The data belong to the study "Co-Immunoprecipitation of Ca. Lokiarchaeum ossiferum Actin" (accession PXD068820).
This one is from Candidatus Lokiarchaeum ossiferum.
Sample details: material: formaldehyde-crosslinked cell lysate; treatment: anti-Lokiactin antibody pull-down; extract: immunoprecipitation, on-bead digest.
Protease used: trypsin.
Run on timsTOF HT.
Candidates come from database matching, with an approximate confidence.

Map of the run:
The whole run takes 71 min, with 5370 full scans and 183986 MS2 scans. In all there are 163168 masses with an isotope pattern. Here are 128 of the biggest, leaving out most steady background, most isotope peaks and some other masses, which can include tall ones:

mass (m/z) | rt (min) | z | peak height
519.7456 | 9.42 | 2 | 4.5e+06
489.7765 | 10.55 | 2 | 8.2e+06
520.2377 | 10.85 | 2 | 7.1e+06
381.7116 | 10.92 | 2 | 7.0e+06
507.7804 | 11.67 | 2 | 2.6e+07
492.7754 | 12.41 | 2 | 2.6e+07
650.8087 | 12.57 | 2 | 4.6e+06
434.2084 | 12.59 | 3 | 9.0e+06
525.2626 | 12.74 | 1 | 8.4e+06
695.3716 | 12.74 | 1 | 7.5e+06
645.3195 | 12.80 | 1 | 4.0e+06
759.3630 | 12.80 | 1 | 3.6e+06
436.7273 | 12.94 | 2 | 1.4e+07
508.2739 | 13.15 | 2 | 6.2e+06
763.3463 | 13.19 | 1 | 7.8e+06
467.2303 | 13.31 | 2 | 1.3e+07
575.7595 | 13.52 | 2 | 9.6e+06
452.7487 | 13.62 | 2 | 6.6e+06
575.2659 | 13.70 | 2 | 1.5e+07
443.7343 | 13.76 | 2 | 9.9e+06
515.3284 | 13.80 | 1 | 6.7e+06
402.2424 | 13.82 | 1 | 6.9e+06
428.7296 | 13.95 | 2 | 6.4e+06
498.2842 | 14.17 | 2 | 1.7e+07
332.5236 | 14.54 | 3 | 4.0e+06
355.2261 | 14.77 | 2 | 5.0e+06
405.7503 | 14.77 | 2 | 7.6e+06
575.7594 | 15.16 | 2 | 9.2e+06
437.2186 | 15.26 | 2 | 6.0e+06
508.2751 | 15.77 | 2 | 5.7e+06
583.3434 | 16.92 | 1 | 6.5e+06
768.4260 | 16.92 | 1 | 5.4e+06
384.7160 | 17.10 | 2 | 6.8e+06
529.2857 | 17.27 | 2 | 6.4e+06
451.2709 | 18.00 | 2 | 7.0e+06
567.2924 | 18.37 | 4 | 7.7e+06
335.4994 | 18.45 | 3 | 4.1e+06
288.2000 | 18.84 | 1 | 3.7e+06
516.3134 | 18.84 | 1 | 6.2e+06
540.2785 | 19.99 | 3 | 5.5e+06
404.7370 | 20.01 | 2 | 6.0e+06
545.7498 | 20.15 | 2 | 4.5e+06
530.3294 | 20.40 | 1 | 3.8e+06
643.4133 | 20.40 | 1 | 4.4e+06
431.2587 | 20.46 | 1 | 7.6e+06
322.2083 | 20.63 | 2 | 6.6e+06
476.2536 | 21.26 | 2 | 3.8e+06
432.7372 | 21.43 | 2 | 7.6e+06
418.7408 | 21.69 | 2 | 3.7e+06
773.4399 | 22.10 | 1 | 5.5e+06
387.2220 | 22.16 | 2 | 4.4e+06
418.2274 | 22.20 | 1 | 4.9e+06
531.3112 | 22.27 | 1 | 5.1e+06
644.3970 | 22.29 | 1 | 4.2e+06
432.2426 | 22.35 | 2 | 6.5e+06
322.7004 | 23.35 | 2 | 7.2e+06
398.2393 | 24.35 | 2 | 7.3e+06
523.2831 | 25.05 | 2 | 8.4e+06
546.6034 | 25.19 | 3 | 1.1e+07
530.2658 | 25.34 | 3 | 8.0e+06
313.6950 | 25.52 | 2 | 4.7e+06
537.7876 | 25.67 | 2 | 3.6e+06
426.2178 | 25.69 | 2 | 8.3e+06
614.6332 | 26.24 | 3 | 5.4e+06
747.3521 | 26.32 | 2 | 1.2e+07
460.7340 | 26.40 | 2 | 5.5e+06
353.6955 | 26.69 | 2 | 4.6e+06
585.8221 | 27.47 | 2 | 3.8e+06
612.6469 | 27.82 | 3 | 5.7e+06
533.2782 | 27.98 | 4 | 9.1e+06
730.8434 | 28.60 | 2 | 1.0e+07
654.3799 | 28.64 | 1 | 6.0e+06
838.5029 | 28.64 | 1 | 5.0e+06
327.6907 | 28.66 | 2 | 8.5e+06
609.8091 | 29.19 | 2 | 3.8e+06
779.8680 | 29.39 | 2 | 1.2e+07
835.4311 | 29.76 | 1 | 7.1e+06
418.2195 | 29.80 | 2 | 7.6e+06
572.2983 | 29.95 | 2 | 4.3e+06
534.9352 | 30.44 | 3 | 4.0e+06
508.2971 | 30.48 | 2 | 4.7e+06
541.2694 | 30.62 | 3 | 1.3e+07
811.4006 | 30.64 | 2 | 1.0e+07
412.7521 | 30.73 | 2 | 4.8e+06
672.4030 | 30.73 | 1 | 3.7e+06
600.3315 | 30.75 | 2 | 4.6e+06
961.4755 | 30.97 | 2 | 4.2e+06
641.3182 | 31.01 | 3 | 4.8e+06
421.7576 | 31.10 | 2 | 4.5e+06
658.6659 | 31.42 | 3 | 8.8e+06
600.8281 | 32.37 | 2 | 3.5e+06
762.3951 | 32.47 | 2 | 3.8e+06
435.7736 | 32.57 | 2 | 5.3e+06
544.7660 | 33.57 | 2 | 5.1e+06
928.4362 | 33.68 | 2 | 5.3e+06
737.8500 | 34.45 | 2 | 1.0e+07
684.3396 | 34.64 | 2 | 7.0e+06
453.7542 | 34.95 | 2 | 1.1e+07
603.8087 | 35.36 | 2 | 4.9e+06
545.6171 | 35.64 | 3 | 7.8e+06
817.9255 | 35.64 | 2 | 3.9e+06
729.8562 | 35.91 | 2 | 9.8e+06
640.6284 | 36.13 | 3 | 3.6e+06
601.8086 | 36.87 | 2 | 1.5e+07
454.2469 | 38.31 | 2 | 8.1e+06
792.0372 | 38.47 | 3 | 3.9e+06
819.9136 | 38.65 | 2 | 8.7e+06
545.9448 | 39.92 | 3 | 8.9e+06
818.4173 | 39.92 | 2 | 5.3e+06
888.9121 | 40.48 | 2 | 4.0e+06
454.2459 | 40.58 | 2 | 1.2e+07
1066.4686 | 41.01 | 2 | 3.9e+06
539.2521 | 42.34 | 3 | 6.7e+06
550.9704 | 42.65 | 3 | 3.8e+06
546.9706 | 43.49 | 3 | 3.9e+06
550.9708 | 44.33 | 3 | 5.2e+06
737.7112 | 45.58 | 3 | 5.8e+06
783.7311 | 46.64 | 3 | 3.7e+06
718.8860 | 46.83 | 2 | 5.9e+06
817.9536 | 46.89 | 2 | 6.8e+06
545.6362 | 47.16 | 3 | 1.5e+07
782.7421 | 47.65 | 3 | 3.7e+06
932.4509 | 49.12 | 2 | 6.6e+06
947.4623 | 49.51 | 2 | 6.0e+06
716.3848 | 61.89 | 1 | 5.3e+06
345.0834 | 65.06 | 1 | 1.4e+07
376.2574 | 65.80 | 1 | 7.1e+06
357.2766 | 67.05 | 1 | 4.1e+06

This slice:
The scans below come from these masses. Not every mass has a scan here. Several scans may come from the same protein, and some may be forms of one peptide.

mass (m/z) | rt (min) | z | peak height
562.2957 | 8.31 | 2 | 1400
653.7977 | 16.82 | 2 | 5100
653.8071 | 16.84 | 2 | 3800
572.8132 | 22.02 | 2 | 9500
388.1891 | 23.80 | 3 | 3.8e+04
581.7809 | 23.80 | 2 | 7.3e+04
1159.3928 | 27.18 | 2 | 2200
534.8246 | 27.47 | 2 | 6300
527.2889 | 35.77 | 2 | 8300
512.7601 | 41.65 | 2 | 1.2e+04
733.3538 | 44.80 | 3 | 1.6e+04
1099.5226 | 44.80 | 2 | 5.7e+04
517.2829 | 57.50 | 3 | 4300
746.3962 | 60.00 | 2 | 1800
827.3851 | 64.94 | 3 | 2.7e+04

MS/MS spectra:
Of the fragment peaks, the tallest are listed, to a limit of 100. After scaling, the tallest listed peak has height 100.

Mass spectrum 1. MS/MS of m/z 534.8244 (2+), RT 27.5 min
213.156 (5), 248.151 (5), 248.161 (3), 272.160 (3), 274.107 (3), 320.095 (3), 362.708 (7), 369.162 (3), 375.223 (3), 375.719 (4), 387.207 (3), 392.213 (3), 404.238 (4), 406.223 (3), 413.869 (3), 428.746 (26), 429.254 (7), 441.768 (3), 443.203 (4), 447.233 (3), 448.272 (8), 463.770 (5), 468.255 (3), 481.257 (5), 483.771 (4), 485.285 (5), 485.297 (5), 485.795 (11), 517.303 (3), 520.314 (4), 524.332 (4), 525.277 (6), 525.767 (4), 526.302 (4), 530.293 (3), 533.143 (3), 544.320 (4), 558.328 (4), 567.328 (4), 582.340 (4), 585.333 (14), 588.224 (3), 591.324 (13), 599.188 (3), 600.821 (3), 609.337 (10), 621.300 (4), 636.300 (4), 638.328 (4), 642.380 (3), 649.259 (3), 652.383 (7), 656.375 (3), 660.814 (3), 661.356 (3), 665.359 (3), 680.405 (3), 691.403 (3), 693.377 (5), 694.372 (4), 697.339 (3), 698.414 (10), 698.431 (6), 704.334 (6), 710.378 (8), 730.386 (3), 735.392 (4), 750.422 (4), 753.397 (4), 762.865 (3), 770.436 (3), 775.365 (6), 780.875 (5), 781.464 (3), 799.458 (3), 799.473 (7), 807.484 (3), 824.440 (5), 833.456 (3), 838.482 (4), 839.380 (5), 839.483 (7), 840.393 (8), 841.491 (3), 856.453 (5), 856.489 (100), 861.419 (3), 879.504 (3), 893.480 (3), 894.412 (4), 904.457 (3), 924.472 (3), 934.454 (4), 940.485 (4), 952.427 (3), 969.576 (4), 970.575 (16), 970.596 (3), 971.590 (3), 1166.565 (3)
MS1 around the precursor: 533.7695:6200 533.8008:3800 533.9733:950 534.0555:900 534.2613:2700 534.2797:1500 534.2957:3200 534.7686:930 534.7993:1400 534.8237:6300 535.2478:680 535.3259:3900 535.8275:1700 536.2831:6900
Putative peptide: VIGTLHSITK, 99%
Ions assigned: y2 +TK 248.161, y4 +SI 448.272, y5 +H 585.333, y6 +L 698.414, y7 +T 799.473, y8 +G 856.489, y8++ 428.746, y9 +I 969.576, y9++ 485.285, b2 +VI 213.156, y5-H2O 567.328, y6-H2O 680.405, y7-H2O 781.464, y8-H2O 838.482, precursor-NH3++ 526.302, int. IGT 272.160

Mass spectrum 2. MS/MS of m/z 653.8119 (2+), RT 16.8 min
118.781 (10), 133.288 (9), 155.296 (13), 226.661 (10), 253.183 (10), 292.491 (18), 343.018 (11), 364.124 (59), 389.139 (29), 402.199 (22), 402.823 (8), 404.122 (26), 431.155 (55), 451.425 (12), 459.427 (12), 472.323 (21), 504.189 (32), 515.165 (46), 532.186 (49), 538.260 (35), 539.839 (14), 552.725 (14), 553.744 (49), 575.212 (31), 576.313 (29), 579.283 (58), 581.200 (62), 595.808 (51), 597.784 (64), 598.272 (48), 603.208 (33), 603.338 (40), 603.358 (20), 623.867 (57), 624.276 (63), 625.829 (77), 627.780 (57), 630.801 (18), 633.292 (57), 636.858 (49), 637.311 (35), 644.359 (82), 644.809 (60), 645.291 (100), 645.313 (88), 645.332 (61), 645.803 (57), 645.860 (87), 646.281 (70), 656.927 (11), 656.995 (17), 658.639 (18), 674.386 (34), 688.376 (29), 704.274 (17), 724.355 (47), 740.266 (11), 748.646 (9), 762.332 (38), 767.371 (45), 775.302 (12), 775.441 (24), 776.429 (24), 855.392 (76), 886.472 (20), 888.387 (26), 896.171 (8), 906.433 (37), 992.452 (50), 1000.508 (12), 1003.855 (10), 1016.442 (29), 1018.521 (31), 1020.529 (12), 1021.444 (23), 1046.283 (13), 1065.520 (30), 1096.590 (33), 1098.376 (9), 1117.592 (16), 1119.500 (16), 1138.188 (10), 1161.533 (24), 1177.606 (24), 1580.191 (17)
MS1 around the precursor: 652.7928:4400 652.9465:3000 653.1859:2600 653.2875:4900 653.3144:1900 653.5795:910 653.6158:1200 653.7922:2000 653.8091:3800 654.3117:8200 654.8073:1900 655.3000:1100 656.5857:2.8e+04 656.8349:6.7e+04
Putative peptide: C[Carbamidomethyl]QDQATAIQSGK, 99%
Ions assigned: y6 603.338, y8 +AT 775.441, y10 +DQ 1018.521, b3 +C[Carbamidomethyl]QD 404.122, b4 +Q 532.186, b5 +A 603.208, b6 +T 704.274, b7 +A 775.302, b8 +I 888.387, b9 +Q 1016.442, y4-NH3 402.199, y9-NH3 886.472, y10-H2O 1000.508, b4-NH3 515.165, a4 504.189, precursor-H2O++ 644.809, precursor-NH3++ 645.291, precursor-H2O++ isotope 645.313

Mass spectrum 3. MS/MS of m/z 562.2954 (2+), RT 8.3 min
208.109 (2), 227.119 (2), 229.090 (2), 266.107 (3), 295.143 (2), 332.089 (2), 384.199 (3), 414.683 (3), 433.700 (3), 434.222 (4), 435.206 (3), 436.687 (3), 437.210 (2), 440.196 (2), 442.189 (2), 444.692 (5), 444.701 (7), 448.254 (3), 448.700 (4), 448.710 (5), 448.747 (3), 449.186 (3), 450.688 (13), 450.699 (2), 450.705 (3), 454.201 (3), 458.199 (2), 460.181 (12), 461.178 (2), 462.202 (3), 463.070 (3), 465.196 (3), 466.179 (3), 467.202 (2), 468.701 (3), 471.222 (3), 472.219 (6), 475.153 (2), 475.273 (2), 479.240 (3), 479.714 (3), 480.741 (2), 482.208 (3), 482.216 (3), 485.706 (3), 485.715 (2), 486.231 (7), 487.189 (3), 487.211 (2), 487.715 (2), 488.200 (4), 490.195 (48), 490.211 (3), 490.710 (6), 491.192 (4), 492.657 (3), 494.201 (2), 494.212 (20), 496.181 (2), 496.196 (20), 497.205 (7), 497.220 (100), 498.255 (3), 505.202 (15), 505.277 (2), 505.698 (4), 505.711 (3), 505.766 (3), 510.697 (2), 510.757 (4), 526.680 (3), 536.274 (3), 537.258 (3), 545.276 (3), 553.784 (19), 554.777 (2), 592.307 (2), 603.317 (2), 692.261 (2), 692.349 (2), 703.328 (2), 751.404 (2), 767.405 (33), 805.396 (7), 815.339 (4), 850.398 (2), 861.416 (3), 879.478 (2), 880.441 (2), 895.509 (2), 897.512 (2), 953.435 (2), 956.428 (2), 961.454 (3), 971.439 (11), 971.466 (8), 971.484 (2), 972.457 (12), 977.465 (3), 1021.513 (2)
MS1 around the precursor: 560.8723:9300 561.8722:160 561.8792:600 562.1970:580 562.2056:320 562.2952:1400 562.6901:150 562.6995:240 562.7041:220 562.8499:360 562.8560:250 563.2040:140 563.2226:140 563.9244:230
Putative peptide: NNKPVHDATK, 90%
Ions assigned: y4 434.222, y7 +PVH 767.405, y7++ 384.199, y8 +K 895.509, y8++ 448.254, y9++ +N 505.277, b2 +NN 229.090, b7 805.396, b9 +AT 977.465, b4-NH3 437.210, b5-NH3 536.274, precursor-NH3++ 553.784

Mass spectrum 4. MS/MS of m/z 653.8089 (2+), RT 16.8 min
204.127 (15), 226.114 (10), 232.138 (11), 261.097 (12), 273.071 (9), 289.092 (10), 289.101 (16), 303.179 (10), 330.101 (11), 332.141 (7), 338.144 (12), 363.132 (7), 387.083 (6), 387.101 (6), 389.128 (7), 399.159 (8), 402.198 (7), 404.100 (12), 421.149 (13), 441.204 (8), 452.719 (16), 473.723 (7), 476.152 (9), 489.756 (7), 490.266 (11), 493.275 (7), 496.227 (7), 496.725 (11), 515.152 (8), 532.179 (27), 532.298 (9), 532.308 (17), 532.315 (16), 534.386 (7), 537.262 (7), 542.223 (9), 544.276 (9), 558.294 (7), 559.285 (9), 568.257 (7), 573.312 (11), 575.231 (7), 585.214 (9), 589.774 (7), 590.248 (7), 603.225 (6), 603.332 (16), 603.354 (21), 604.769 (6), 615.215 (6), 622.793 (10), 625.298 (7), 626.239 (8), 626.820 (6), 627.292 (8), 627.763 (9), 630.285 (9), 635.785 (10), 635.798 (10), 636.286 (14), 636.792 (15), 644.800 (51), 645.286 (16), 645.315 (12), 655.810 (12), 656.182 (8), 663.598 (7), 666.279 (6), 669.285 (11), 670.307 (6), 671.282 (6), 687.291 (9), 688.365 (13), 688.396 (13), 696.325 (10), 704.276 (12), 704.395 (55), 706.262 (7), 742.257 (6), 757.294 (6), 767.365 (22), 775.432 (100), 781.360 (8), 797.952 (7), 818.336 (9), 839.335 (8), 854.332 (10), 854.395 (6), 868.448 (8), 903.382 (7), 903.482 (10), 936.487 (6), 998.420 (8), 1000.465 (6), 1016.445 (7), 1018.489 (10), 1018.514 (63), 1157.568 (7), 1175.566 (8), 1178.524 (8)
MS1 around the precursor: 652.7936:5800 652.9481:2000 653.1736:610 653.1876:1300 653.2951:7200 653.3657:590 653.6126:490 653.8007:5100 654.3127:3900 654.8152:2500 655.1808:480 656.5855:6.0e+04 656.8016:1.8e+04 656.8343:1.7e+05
Same precursor as scan 2 and at about the same time. Recurring here: that scan's b4, b6, b9, y8 and y10.
Putative peptide: C[Carbamidomethyl]QDQATAIQSGK, 99%
Ions assigned: y5 532.308, y6 +A 603.354, y7 +T 704.395, y8 +A 775.432, y9 +Q 903.482, y10 +D 1018.514, b2 +C[Carbamidomethyl]Q 289.101, b4 +DQ 532.179, b5 +A 603.225, b6 +T 704.276, b9 +AIQ 1016.445, y4-NH3 402.198, b3-NH3 387.101, b4-NH3 515.152, b5-H2O 585.214, b7-H2O 757.294, b9-H2O 998.420, a2 261.097, precursor-H2O++ 644.800, precursor-NH3++ 645.286

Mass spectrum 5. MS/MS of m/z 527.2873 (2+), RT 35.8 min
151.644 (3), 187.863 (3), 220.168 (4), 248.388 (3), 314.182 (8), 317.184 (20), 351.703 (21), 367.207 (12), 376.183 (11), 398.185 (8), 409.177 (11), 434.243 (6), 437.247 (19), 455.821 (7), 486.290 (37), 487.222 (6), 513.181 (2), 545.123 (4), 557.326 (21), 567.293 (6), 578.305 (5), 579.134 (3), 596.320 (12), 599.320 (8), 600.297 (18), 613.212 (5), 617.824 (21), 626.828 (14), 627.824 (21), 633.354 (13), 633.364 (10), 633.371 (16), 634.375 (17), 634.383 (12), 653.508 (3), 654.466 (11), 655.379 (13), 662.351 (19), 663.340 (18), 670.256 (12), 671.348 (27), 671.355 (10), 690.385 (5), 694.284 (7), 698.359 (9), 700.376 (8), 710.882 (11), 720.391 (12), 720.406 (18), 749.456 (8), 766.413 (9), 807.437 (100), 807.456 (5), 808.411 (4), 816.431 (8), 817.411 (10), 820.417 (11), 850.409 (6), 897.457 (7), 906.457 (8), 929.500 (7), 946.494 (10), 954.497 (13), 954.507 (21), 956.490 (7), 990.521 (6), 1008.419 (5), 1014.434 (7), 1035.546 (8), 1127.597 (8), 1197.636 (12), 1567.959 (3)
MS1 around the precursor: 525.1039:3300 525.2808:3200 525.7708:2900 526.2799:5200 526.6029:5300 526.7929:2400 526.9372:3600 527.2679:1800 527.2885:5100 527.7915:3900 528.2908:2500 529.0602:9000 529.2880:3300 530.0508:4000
Putative peptide: VFSSPVVYR, 98%
Ions assigned: y3 +VYR 437.247, y5 +PV 633.371, y5++ 317.184, y6 +S 720.406, y7 +S 807.437, y8 +F 954.507, y6-H2O++ 351.703, b6-H2O 599.320

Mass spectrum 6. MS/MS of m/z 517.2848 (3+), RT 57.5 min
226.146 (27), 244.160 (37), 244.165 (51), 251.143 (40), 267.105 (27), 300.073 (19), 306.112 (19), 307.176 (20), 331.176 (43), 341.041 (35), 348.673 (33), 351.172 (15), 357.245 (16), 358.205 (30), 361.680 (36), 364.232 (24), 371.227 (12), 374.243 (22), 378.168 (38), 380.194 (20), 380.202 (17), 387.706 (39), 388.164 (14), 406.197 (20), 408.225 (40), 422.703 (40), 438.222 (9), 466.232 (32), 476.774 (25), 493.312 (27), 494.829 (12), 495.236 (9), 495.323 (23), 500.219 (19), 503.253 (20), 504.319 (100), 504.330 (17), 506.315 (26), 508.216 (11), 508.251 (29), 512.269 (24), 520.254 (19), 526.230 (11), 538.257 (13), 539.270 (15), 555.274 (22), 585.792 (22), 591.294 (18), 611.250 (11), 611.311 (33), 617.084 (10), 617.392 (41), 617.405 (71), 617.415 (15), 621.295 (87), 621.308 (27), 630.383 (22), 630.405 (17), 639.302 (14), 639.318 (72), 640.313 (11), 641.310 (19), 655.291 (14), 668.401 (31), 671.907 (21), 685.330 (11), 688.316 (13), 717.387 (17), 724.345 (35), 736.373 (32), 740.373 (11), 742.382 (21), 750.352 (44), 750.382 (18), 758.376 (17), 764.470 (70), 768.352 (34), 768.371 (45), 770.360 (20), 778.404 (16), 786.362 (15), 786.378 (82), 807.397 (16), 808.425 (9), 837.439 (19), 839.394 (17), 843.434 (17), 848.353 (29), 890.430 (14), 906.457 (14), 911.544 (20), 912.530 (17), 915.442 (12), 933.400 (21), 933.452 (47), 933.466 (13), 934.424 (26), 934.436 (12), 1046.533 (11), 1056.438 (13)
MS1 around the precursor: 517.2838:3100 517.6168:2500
Putative peptide: LHEGTTFFLFIPK, 99%
Ions assigned: y2 +PK 244.165, y3 +I 357.245, y4 +F 504.319, y5 +L 617.405, y6 +F 764.470, y7 +F 911.544, b3 +LHE 380.194, b5 +GT 538.257, b6 +T 639.302, b7 +F 786.378, b8 +F 933.452, b9 +L 1046.533, b5-H2O 520.254, b6-H2O 621.295, b7-H2O 768.371, b8-H2O 915.442, a6 611.311, int. LFI 374.243, int. FFL 408.225

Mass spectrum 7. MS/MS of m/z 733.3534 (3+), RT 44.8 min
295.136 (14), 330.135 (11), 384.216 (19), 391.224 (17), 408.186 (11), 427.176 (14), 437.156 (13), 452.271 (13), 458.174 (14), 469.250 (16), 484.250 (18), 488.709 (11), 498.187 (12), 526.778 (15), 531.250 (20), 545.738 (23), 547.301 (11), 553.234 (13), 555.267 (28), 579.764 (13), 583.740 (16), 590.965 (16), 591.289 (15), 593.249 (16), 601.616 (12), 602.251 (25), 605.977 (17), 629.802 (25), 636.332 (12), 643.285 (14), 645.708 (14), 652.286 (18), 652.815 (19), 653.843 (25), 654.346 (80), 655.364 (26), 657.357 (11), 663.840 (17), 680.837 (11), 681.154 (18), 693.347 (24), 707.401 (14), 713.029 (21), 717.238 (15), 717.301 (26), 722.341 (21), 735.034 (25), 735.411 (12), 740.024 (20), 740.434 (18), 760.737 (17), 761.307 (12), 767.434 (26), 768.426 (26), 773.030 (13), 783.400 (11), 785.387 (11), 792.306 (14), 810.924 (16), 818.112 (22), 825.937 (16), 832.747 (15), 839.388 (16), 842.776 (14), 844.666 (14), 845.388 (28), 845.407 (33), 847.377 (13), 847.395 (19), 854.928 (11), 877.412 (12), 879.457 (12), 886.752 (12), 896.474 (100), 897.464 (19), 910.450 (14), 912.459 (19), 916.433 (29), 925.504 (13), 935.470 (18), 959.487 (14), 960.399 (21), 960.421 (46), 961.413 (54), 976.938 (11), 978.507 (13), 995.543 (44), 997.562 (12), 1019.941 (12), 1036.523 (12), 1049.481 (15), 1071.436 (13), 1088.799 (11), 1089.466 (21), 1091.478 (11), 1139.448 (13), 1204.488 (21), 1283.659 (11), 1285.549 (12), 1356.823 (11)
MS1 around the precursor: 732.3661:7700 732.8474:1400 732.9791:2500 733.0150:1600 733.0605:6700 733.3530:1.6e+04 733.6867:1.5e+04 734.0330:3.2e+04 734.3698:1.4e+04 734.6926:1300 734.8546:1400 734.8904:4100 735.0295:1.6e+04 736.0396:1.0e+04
Putative peptide: APISGEVIEVNEDLDDEPEK, 90%
Ions assigned: y7 845.388, y8 +D 960.421, y9 +E 1089.466, y10++ +N 602.251, b6 555.267, b7 +V 654.346, b8 +I 767.434, b9 +E 896.474, b10 +V 995.543, y4-H2O 484.250, y9-H2O 1071.436, y10-H2O++ 593.249, y11-NH3 1285.549, y11-NH3++ 643.285, b7-H2O 636.332

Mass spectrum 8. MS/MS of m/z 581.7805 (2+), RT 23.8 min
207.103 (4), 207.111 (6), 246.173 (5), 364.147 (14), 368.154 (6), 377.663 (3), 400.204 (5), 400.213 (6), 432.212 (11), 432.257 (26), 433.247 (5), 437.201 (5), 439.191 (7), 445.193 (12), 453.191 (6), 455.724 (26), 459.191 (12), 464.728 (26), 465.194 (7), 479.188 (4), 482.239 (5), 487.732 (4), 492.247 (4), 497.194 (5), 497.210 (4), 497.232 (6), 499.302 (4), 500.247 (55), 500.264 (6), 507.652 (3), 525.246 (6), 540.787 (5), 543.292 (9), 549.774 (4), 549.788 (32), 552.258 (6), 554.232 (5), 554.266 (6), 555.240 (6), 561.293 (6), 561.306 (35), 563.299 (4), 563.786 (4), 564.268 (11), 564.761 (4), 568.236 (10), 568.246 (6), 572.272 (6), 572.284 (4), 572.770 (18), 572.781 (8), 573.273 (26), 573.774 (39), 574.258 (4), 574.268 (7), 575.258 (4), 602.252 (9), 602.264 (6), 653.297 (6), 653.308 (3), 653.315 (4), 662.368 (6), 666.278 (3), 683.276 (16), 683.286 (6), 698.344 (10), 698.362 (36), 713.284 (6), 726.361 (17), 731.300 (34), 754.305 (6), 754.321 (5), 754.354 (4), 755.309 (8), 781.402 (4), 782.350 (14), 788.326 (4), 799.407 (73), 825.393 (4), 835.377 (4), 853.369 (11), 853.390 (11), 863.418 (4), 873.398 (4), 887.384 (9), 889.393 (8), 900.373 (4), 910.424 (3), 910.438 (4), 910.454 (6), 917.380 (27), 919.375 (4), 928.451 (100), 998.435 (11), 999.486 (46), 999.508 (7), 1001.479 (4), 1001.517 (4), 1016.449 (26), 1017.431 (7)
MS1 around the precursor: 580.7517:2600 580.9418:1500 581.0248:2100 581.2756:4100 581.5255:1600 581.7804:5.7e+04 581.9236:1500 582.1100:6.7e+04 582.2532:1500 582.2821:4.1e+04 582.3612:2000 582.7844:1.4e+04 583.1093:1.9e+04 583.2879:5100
Putative peptide: YAETHEWVK, 99%
Ions assigned: y3 +WVK 432.257, y4 +E 561.306, y5 +H 698.362, y6 +T 799.407, y6++ 400.204, y7 +E 928.451, y7++ 464.728, y8 +A 999.486, y8++ 500.247, b3 +YAE 364.147, b4 +T 465.194, b5 +H 602.252, b6 +E 731.300, b7 +W 917.380, b7++ 459.191, b8 +V 1016.449, y4-H2O 543.292, y6-H2O 781.402, y7-H2O 910.438, y7-H2O++ 455.724, b6-H2O 713.284, b8-H2O 998.435, a2 207.111, a4 437.201, a5 574.258, precursor-H2O++ 572.770, precursor-NH3++ 573.273, int. ETH 368.154, int. AETH 439.191, int. ETHE 497.194, int. HEWV 552.258, int. THEW 554.232

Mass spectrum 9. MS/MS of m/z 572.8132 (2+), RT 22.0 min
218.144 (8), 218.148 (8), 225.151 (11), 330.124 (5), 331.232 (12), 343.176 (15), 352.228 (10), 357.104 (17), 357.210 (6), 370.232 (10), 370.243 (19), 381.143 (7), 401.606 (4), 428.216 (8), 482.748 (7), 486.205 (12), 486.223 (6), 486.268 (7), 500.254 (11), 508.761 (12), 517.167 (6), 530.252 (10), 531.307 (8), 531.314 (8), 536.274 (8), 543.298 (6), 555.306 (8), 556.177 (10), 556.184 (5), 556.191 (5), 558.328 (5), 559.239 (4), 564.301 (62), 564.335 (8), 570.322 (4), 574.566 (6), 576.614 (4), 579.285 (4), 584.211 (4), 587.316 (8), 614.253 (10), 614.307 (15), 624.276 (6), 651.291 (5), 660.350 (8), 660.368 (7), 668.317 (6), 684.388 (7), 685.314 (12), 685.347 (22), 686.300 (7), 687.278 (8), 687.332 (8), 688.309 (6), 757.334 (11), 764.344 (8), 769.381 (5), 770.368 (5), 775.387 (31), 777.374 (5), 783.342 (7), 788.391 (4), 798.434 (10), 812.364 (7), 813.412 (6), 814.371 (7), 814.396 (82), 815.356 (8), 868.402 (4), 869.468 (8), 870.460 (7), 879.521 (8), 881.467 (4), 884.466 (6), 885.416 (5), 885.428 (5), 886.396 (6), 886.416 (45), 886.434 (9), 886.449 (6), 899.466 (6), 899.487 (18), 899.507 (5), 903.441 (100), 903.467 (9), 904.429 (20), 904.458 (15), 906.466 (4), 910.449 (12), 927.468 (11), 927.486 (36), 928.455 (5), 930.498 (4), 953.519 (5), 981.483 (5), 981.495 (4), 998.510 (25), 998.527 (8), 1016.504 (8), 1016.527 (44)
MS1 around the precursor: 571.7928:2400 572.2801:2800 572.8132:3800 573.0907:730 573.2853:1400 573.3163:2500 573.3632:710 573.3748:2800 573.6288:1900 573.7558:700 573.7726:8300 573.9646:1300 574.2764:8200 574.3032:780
Putative peptide: KLQDEAELAK, 99%
Ions assigned: y2 +AK 218.148, y3 +L 331.232, y5 +AE 531.314, y6 +E 660.350, y7 +D 775.387, y8 +Q 903.441, y9 +L 1016.527, y9++ 508.761, b3 +KLQ 370.243, b5 +DE 614.307, b6 +A 685.347, b6++ 343.176, b7 +E 814.396, b8 +L 927.486, b9 +A 998.510, y8-H2O 885.428, y8-NH3 886.416, y9-NH3++ 500.254, b3-H2O 352.228, b6-NH3 668.317, b8-NH3 910.449, b9-NH3 981.483, precursor-NH3++ 564.301

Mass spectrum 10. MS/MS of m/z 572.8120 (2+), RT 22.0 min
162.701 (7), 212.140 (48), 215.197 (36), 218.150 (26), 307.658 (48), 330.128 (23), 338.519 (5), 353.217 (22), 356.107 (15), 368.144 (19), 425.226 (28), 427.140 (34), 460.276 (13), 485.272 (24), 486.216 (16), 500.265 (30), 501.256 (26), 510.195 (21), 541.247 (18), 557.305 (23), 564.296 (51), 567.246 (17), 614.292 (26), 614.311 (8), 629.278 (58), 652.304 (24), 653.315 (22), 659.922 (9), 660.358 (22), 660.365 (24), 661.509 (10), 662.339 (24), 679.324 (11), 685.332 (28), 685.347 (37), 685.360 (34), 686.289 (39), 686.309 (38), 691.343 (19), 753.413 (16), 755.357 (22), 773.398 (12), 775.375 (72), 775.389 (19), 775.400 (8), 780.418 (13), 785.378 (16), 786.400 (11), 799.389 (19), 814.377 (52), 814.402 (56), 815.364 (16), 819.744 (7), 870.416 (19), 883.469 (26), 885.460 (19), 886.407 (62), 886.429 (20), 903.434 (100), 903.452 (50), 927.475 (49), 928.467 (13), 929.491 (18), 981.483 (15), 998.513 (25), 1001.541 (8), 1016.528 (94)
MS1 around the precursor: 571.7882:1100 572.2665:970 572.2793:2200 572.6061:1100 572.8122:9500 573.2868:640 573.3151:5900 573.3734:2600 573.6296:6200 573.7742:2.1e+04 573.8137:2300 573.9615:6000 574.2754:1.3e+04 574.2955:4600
Same precursor as scan 9 and at about the same time. Shared peaks include scan 9's b7, b8, b9, y2, y6, y7, y8 and y9.
Putative peptide: KLQDEAELAK, 99%
Ions assigned: y2 +AK 218.150, y4 +EL 460.276, y6 +EA 660.358, y7 +D 775.389, y8 +Q 903.434, y9 +L 1016.528, b4 485.272, b5 +E 614.311, b5++ 307.658, b6 +A 685.347, b7 +E 814.402, b8 +L 927.475, b9 +A 998.513, y8-NH3 886.407, b3-NH3 353.217, b9-NH3 981.483, a7 786.400, precursor-NH3++ 564.296, int. EAE 330.128, int. LQDE 486.216

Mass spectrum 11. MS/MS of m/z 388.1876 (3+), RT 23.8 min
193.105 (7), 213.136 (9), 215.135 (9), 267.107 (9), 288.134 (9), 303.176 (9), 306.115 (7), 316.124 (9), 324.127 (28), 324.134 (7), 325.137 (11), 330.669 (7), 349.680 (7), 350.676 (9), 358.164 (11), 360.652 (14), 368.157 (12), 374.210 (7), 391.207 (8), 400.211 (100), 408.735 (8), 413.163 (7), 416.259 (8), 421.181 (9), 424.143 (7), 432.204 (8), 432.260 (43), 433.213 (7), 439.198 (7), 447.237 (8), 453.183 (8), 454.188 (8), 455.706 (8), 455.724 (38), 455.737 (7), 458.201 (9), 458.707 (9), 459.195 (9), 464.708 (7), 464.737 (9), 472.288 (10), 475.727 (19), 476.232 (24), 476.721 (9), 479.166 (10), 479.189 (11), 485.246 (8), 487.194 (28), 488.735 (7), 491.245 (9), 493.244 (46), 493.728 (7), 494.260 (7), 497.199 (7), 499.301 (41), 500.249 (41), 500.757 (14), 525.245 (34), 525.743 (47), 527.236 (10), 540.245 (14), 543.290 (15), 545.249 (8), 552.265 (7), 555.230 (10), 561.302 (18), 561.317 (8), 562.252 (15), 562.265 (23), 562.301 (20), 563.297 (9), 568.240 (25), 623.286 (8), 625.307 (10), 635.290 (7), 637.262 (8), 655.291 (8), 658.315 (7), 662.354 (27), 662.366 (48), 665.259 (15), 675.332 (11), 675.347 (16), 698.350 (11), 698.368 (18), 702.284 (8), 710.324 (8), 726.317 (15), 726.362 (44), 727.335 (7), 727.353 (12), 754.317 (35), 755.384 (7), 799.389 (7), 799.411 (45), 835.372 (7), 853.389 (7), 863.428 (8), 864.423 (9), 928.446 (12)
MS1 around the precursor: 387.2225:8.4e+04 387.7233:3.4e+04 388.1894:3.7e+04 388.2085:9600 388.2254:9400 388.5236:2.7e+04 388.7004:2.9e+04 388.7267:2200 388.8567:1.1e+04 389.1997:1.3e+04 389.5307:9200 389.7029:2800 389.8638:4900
Same neutral mass as scan 8, at another charge and at about the same time. Shared peaks include scan 8's y3, y4, y5, y6, y6++, y7, y7++ and y8++.
Putative peptide: YAETHEWVK, 99%
Ions assigned: y3 +WVK 432.260, y4 +E 561.302, y5 +H 698.368, y5++ 349.680, y6 +T 799.411, y6++ 400.211, y7 +E 928.446, y7++ 464.737, y8++ +A 500.249, b7++ 459.195, y4-H2O 543.290, y6-H2O++ 391.207, y7-H2O++ 455.724, y8-H2O++ 491.245, int. ETH 368.157, int. ETHE 497.199

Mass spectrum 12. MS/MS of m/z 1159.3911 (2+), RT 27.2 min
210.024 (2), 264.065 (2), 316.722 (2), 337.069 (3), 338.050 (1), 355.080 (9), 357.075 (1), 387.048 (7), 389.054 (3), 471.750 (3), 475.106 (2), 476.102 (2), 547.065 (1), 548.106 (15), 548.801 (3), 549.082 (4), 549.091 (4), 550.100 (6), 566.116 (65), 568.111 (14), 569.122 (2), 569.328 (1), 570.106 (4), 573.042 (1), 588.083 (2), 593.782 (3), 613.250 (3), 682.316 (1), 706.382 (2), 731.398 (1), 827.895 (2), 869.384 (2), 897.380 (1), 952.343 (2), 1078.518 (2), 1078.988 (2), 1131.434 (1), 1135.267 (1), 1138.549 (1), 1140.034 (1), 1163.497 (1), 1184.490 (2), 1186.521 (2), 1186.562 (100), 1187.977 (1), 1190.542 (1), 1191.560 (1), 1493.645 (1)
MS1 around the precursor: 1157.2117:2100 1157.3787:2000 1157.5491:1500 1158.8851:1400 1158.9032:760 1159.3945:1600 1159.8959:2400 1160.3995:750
Putative peptide: no confident match

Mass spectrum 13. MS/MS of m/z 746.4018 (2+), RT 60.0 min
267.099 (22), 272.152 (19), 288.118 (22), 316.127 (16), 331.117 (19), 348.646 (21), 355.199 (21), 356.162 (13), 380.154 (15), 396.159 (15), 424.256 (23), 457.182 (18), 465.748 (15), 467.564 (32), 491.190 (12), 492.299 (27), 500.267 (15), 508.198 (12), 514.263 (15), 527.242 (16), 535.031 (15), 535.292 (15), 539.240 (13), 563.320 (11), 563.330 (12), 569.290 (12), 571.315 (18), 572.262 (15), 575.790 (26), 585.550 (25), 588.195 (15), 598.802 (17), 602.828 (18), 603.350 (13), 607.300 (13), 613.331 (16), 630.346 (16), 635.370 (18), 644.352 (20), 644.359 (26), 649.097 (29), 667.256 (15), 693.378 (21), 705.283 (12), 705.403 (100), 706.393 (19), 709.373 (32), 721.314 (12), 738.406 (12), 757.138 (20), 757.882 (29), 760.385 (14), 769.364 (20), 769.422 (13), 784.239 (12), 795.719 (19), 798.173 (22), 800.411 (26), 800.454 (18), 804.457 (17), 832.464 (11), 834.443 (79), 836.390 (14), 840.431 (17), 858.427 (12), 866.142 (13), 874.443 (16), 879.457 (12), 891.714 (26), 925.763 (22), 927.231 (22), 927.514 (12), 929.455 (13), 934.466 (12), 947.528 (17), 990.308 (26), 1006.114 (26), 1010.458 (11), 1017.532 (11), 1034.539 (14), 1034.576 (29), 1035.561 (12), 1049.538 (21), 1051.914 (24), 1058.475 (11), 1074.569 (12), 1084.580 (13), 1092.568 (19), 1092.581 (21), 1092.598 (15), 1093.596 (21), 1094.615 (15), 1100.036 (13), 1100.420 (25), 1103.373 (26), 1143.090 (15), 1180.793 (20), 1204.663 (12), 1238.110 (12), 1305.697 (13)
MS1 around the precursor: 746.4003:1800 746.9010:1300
Putative peptide: ADTLGSLEAAAGLFR, 99%
Ions assigned: y5 563.330, y7 +AA 705.403, y8 +E 834.443, y9 +L 947.528, y12 +LGS 1204.663, y12++ 602.828, y13 +T 1305.697, b3 +ADT 288.118, b9 858.427, b10 +A 929.455, y9-NH3++ 465.748, y10-NH3 1017.532, y13-H2O++ 644.359, b6-H2O 527.242, b8-H2O 769.364

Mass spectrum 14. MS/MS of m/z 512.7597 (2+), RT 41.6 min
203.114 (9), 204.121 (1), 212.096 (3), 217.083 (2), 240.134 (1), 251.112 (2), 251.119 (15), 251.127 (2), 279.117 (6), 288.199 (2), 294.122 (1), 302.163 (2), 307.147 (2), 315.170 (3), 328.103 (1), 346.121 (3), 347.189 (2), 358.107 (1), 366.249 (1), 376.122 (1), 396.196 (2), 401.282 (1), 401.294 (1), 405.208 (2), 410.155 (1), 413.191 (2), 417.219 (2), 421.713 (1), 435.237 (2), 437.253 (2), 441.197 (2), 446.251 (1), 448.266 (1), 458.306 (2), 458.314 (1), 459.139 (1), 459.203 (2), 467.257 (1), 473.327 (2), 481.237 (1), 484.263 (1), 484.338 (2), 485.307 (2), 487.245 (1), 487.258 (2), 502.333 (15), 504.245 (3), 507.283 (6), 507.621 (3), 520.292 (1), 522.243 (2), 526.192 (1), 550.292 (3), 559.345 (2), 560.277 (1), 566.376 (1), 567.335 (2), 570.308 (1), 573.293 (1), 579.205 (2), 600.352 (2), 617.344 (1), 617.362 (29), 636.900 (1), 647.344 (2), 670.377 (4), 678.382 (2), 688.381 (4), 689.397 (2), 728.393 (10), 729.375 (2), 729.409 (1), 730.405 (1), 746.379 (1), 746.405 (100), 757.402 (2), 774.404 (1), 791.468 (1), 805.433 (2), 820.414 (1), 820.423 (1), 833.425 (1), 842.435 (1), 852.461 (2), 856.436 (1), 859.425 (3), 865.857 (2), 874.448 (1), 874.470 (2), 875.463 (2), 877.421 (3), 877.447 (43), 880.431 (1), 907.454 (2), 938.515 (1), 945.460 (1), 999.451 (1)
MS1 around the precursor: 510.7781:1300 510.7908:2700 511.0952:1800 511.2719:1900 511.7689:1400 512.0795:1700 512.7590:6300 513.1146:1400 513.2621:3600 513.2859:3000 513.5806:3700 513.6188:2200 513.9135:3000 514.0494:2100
Putative peptide: unidentified

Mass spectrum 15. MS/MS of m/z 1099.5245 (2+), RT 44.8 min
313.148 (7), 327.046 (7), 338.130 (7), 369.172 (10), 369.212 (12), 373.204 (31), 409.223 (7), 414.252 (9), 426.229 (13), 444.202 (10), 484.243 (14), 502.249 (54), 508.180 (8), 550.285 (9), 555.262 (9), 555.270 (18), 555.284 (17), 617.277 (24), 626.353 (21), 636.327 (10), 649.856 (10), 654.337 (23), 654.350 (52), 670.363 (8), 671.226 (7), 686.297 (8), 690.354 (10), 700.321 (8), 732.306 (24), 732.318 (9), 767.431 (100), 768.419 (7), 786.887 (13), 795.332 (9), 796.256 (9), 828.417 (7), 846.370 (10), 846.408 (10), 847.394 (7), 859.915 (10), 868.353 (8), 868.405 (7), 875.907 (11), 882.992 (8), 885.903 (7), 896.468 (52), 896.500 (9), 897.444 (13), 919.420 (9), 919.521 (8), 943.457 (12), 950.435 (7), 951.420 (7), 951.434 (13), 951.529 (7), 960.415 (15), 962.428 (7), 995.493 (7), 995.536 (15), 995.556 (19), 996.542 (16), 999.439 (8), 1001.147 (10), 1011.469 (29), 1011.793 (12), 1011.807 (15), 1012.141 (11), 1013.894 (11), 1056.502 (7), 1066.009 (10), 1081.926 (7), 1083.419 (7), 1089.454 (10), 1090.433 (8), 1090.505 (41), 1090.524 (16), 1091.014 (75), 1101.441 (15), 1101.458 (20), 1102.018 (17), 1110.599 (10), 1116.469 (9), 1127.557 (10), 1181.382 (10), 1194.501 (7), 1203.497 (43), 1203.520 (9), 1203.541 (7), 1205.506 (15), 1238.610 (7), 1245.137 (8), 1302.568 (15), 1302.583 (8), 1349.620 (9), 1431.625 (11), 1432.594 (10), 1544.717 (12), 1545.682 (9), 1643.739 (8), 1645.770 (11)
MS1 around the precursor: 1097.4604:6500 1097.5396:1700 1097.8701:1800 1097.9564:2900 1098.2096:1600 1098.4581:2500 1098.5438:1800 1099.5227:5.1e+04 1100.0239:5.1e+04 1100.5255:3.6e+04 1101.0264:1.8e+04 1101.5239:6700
The same neutral mass as scan 7, in a different charge state and at about the same time. Recurring here: that scan's b7, b8, b9, b10, y8 and y9.
Putative peptide: APISGEVIEVNEDLDDEPEK, 99%
Ions assigned: y3 +PEK 373.204, y4 +E 502.249, y5 +D 617.277, y6 +D 732.306, y8 +DL 960.415, y9 +E 1089.454, y10 +N 1203.497, y11 +V 1302.568, y12 +E 1431.625, y13 +I 1544.717, y14 +V 1643.739, b4 369.212, b5 +G 426.229, b6 +E 555.284, b7 +V 654.350, b8 +I 767.431, b9 +E 896.468, b10 +V 995.536, b12 +NE 1238.610, y4-H2O 484.243, y17-NH3++ 950.435, b7-H2O 636.327, a7 626.353, precursor-H2O++ 1090.524, precursor-NH3++ 1091.014, b10 isotope 996.542

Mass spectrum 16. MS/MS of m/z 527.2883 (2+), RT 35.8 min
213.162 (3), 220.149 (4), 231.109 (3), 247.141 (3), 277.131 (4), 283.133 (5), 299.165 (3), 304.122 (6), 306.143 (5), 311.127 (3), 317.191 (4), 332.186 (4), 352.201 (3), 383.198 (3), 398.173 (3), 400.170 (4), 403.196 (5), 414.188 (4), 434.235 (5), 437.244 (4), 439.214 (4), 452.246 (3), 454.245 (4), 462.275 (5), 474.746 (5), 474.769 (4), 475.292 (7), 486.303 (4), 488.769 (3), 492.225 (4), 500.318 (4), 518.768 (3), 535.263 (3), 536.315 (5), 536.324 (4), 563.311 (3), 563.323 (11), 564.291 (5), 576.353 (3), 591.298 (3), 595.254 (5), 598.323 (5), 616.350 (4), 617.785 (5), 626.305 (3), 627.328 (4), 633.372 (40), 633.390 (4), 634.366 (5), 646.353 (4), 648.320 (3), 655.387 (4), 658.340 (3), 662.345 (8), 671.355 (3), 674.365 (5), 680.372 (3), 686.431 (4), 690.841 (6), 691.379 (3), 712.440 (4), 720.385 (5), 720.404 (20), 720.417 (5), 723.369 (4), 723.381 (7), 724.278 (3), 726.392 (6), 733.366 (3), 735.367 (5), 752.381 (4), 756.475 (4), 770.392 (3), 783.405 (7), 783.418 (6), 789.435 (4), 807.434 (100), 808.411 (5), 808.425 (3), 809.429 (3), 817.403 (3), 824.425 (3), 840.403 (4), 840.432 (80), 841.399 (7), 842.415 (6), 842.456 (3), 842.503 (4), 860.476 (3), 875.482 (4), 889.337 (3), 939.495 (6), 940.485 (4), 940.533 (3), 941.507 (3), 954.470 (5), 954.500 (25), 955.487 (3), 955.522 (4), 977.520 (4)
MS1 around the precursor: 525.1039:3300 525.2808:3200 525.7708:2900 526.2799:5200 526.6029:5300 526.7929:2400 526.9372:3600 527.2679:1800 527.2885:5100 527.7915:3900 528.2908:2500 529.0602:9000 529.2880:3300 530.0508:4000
Same precursor as scan 5 and at about the same time. Recurring here: scan 5's y3, y5, y5++, y6, y7 and y8.
Putative peptide: VFSSPVVYR, 99%
Ions assigned: y3 +VYR 437.244, y4 +V 536.315, y5 +P 633.372, y5++ 317.191, y6 +S 720.404, y7 +S 807.434, y8 +F 954.500, b2 +VF 247.141, y5-NH3 616.350, y7-H2O 789.435, b4-H2O 403.196, precursor-NH3++ 518.768

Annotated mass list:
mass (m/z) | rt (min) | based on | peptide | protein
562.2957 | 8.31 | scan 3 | NNKPVHDATK | infB
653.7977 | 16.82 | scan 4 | C[Carbamidomethyl]QDQATAIQSGK | Adaptive-response sensory-kinase SasA (A0ABY6HUA2)
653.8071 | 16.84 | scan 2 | C[Carbamidomethyl]QDQATAIQSGK | Adaptive-response sensory-kinase SasA (A0ABY6HUA2)
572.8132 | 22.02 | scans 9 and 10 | KLQDEAELAK | Adaptive-response sensory-kinase SasA (A0ABY6HUA2)
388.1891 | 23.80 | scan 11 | YAETHEWVK | gcvH
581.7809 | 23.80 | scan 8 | YAETHEWVK | gcvH
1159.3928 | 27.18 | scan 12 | unknown | -
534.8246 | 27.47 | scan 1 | VIGTLHSITK | infB
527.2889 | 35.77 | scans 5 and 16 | VFSSPVVYR | infB
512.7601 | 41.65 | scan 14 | unknown | -
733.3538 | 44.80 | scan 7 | APISGEVIEVNEDLDDEPEK | gcvH
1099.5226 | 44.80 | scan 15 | APISGEVIEVNEDLDDEPEK | gcvH
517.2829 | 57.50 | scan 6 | LHEGTTFFLFIPK | Adaptive-response sensory-kinase SasA (A0ABY6HUA2)
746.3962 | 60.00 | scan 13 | ADTLGSLEAAAGLFR | infB
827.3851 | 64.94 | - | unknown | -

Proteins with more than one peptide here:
- Scans 1, 3, 5, 13 and 16: 4 peptides of Probable translation initiation factor IF-2 (infB, A0ABY6HNJ0). These scans cover residues 388-402, 459-467 and 535-554 of its 623 residues.
- Scans 2, 4, 6, 9 and 10: 3 peptides of Adaptive-response sensory-kinase SasA (NEF87_003383, A0ABY6HUA2). These scans cover residues 78-89, 461-470 and 687-699 of its 706 residues.
- Scans 7, 8, 11 and 15: 2 peptides of Probable glycine cleavage system H protein (gcvH, A0ABY6HRU6). These scans cover residues 10-18 and 71-90 of its 125 residues.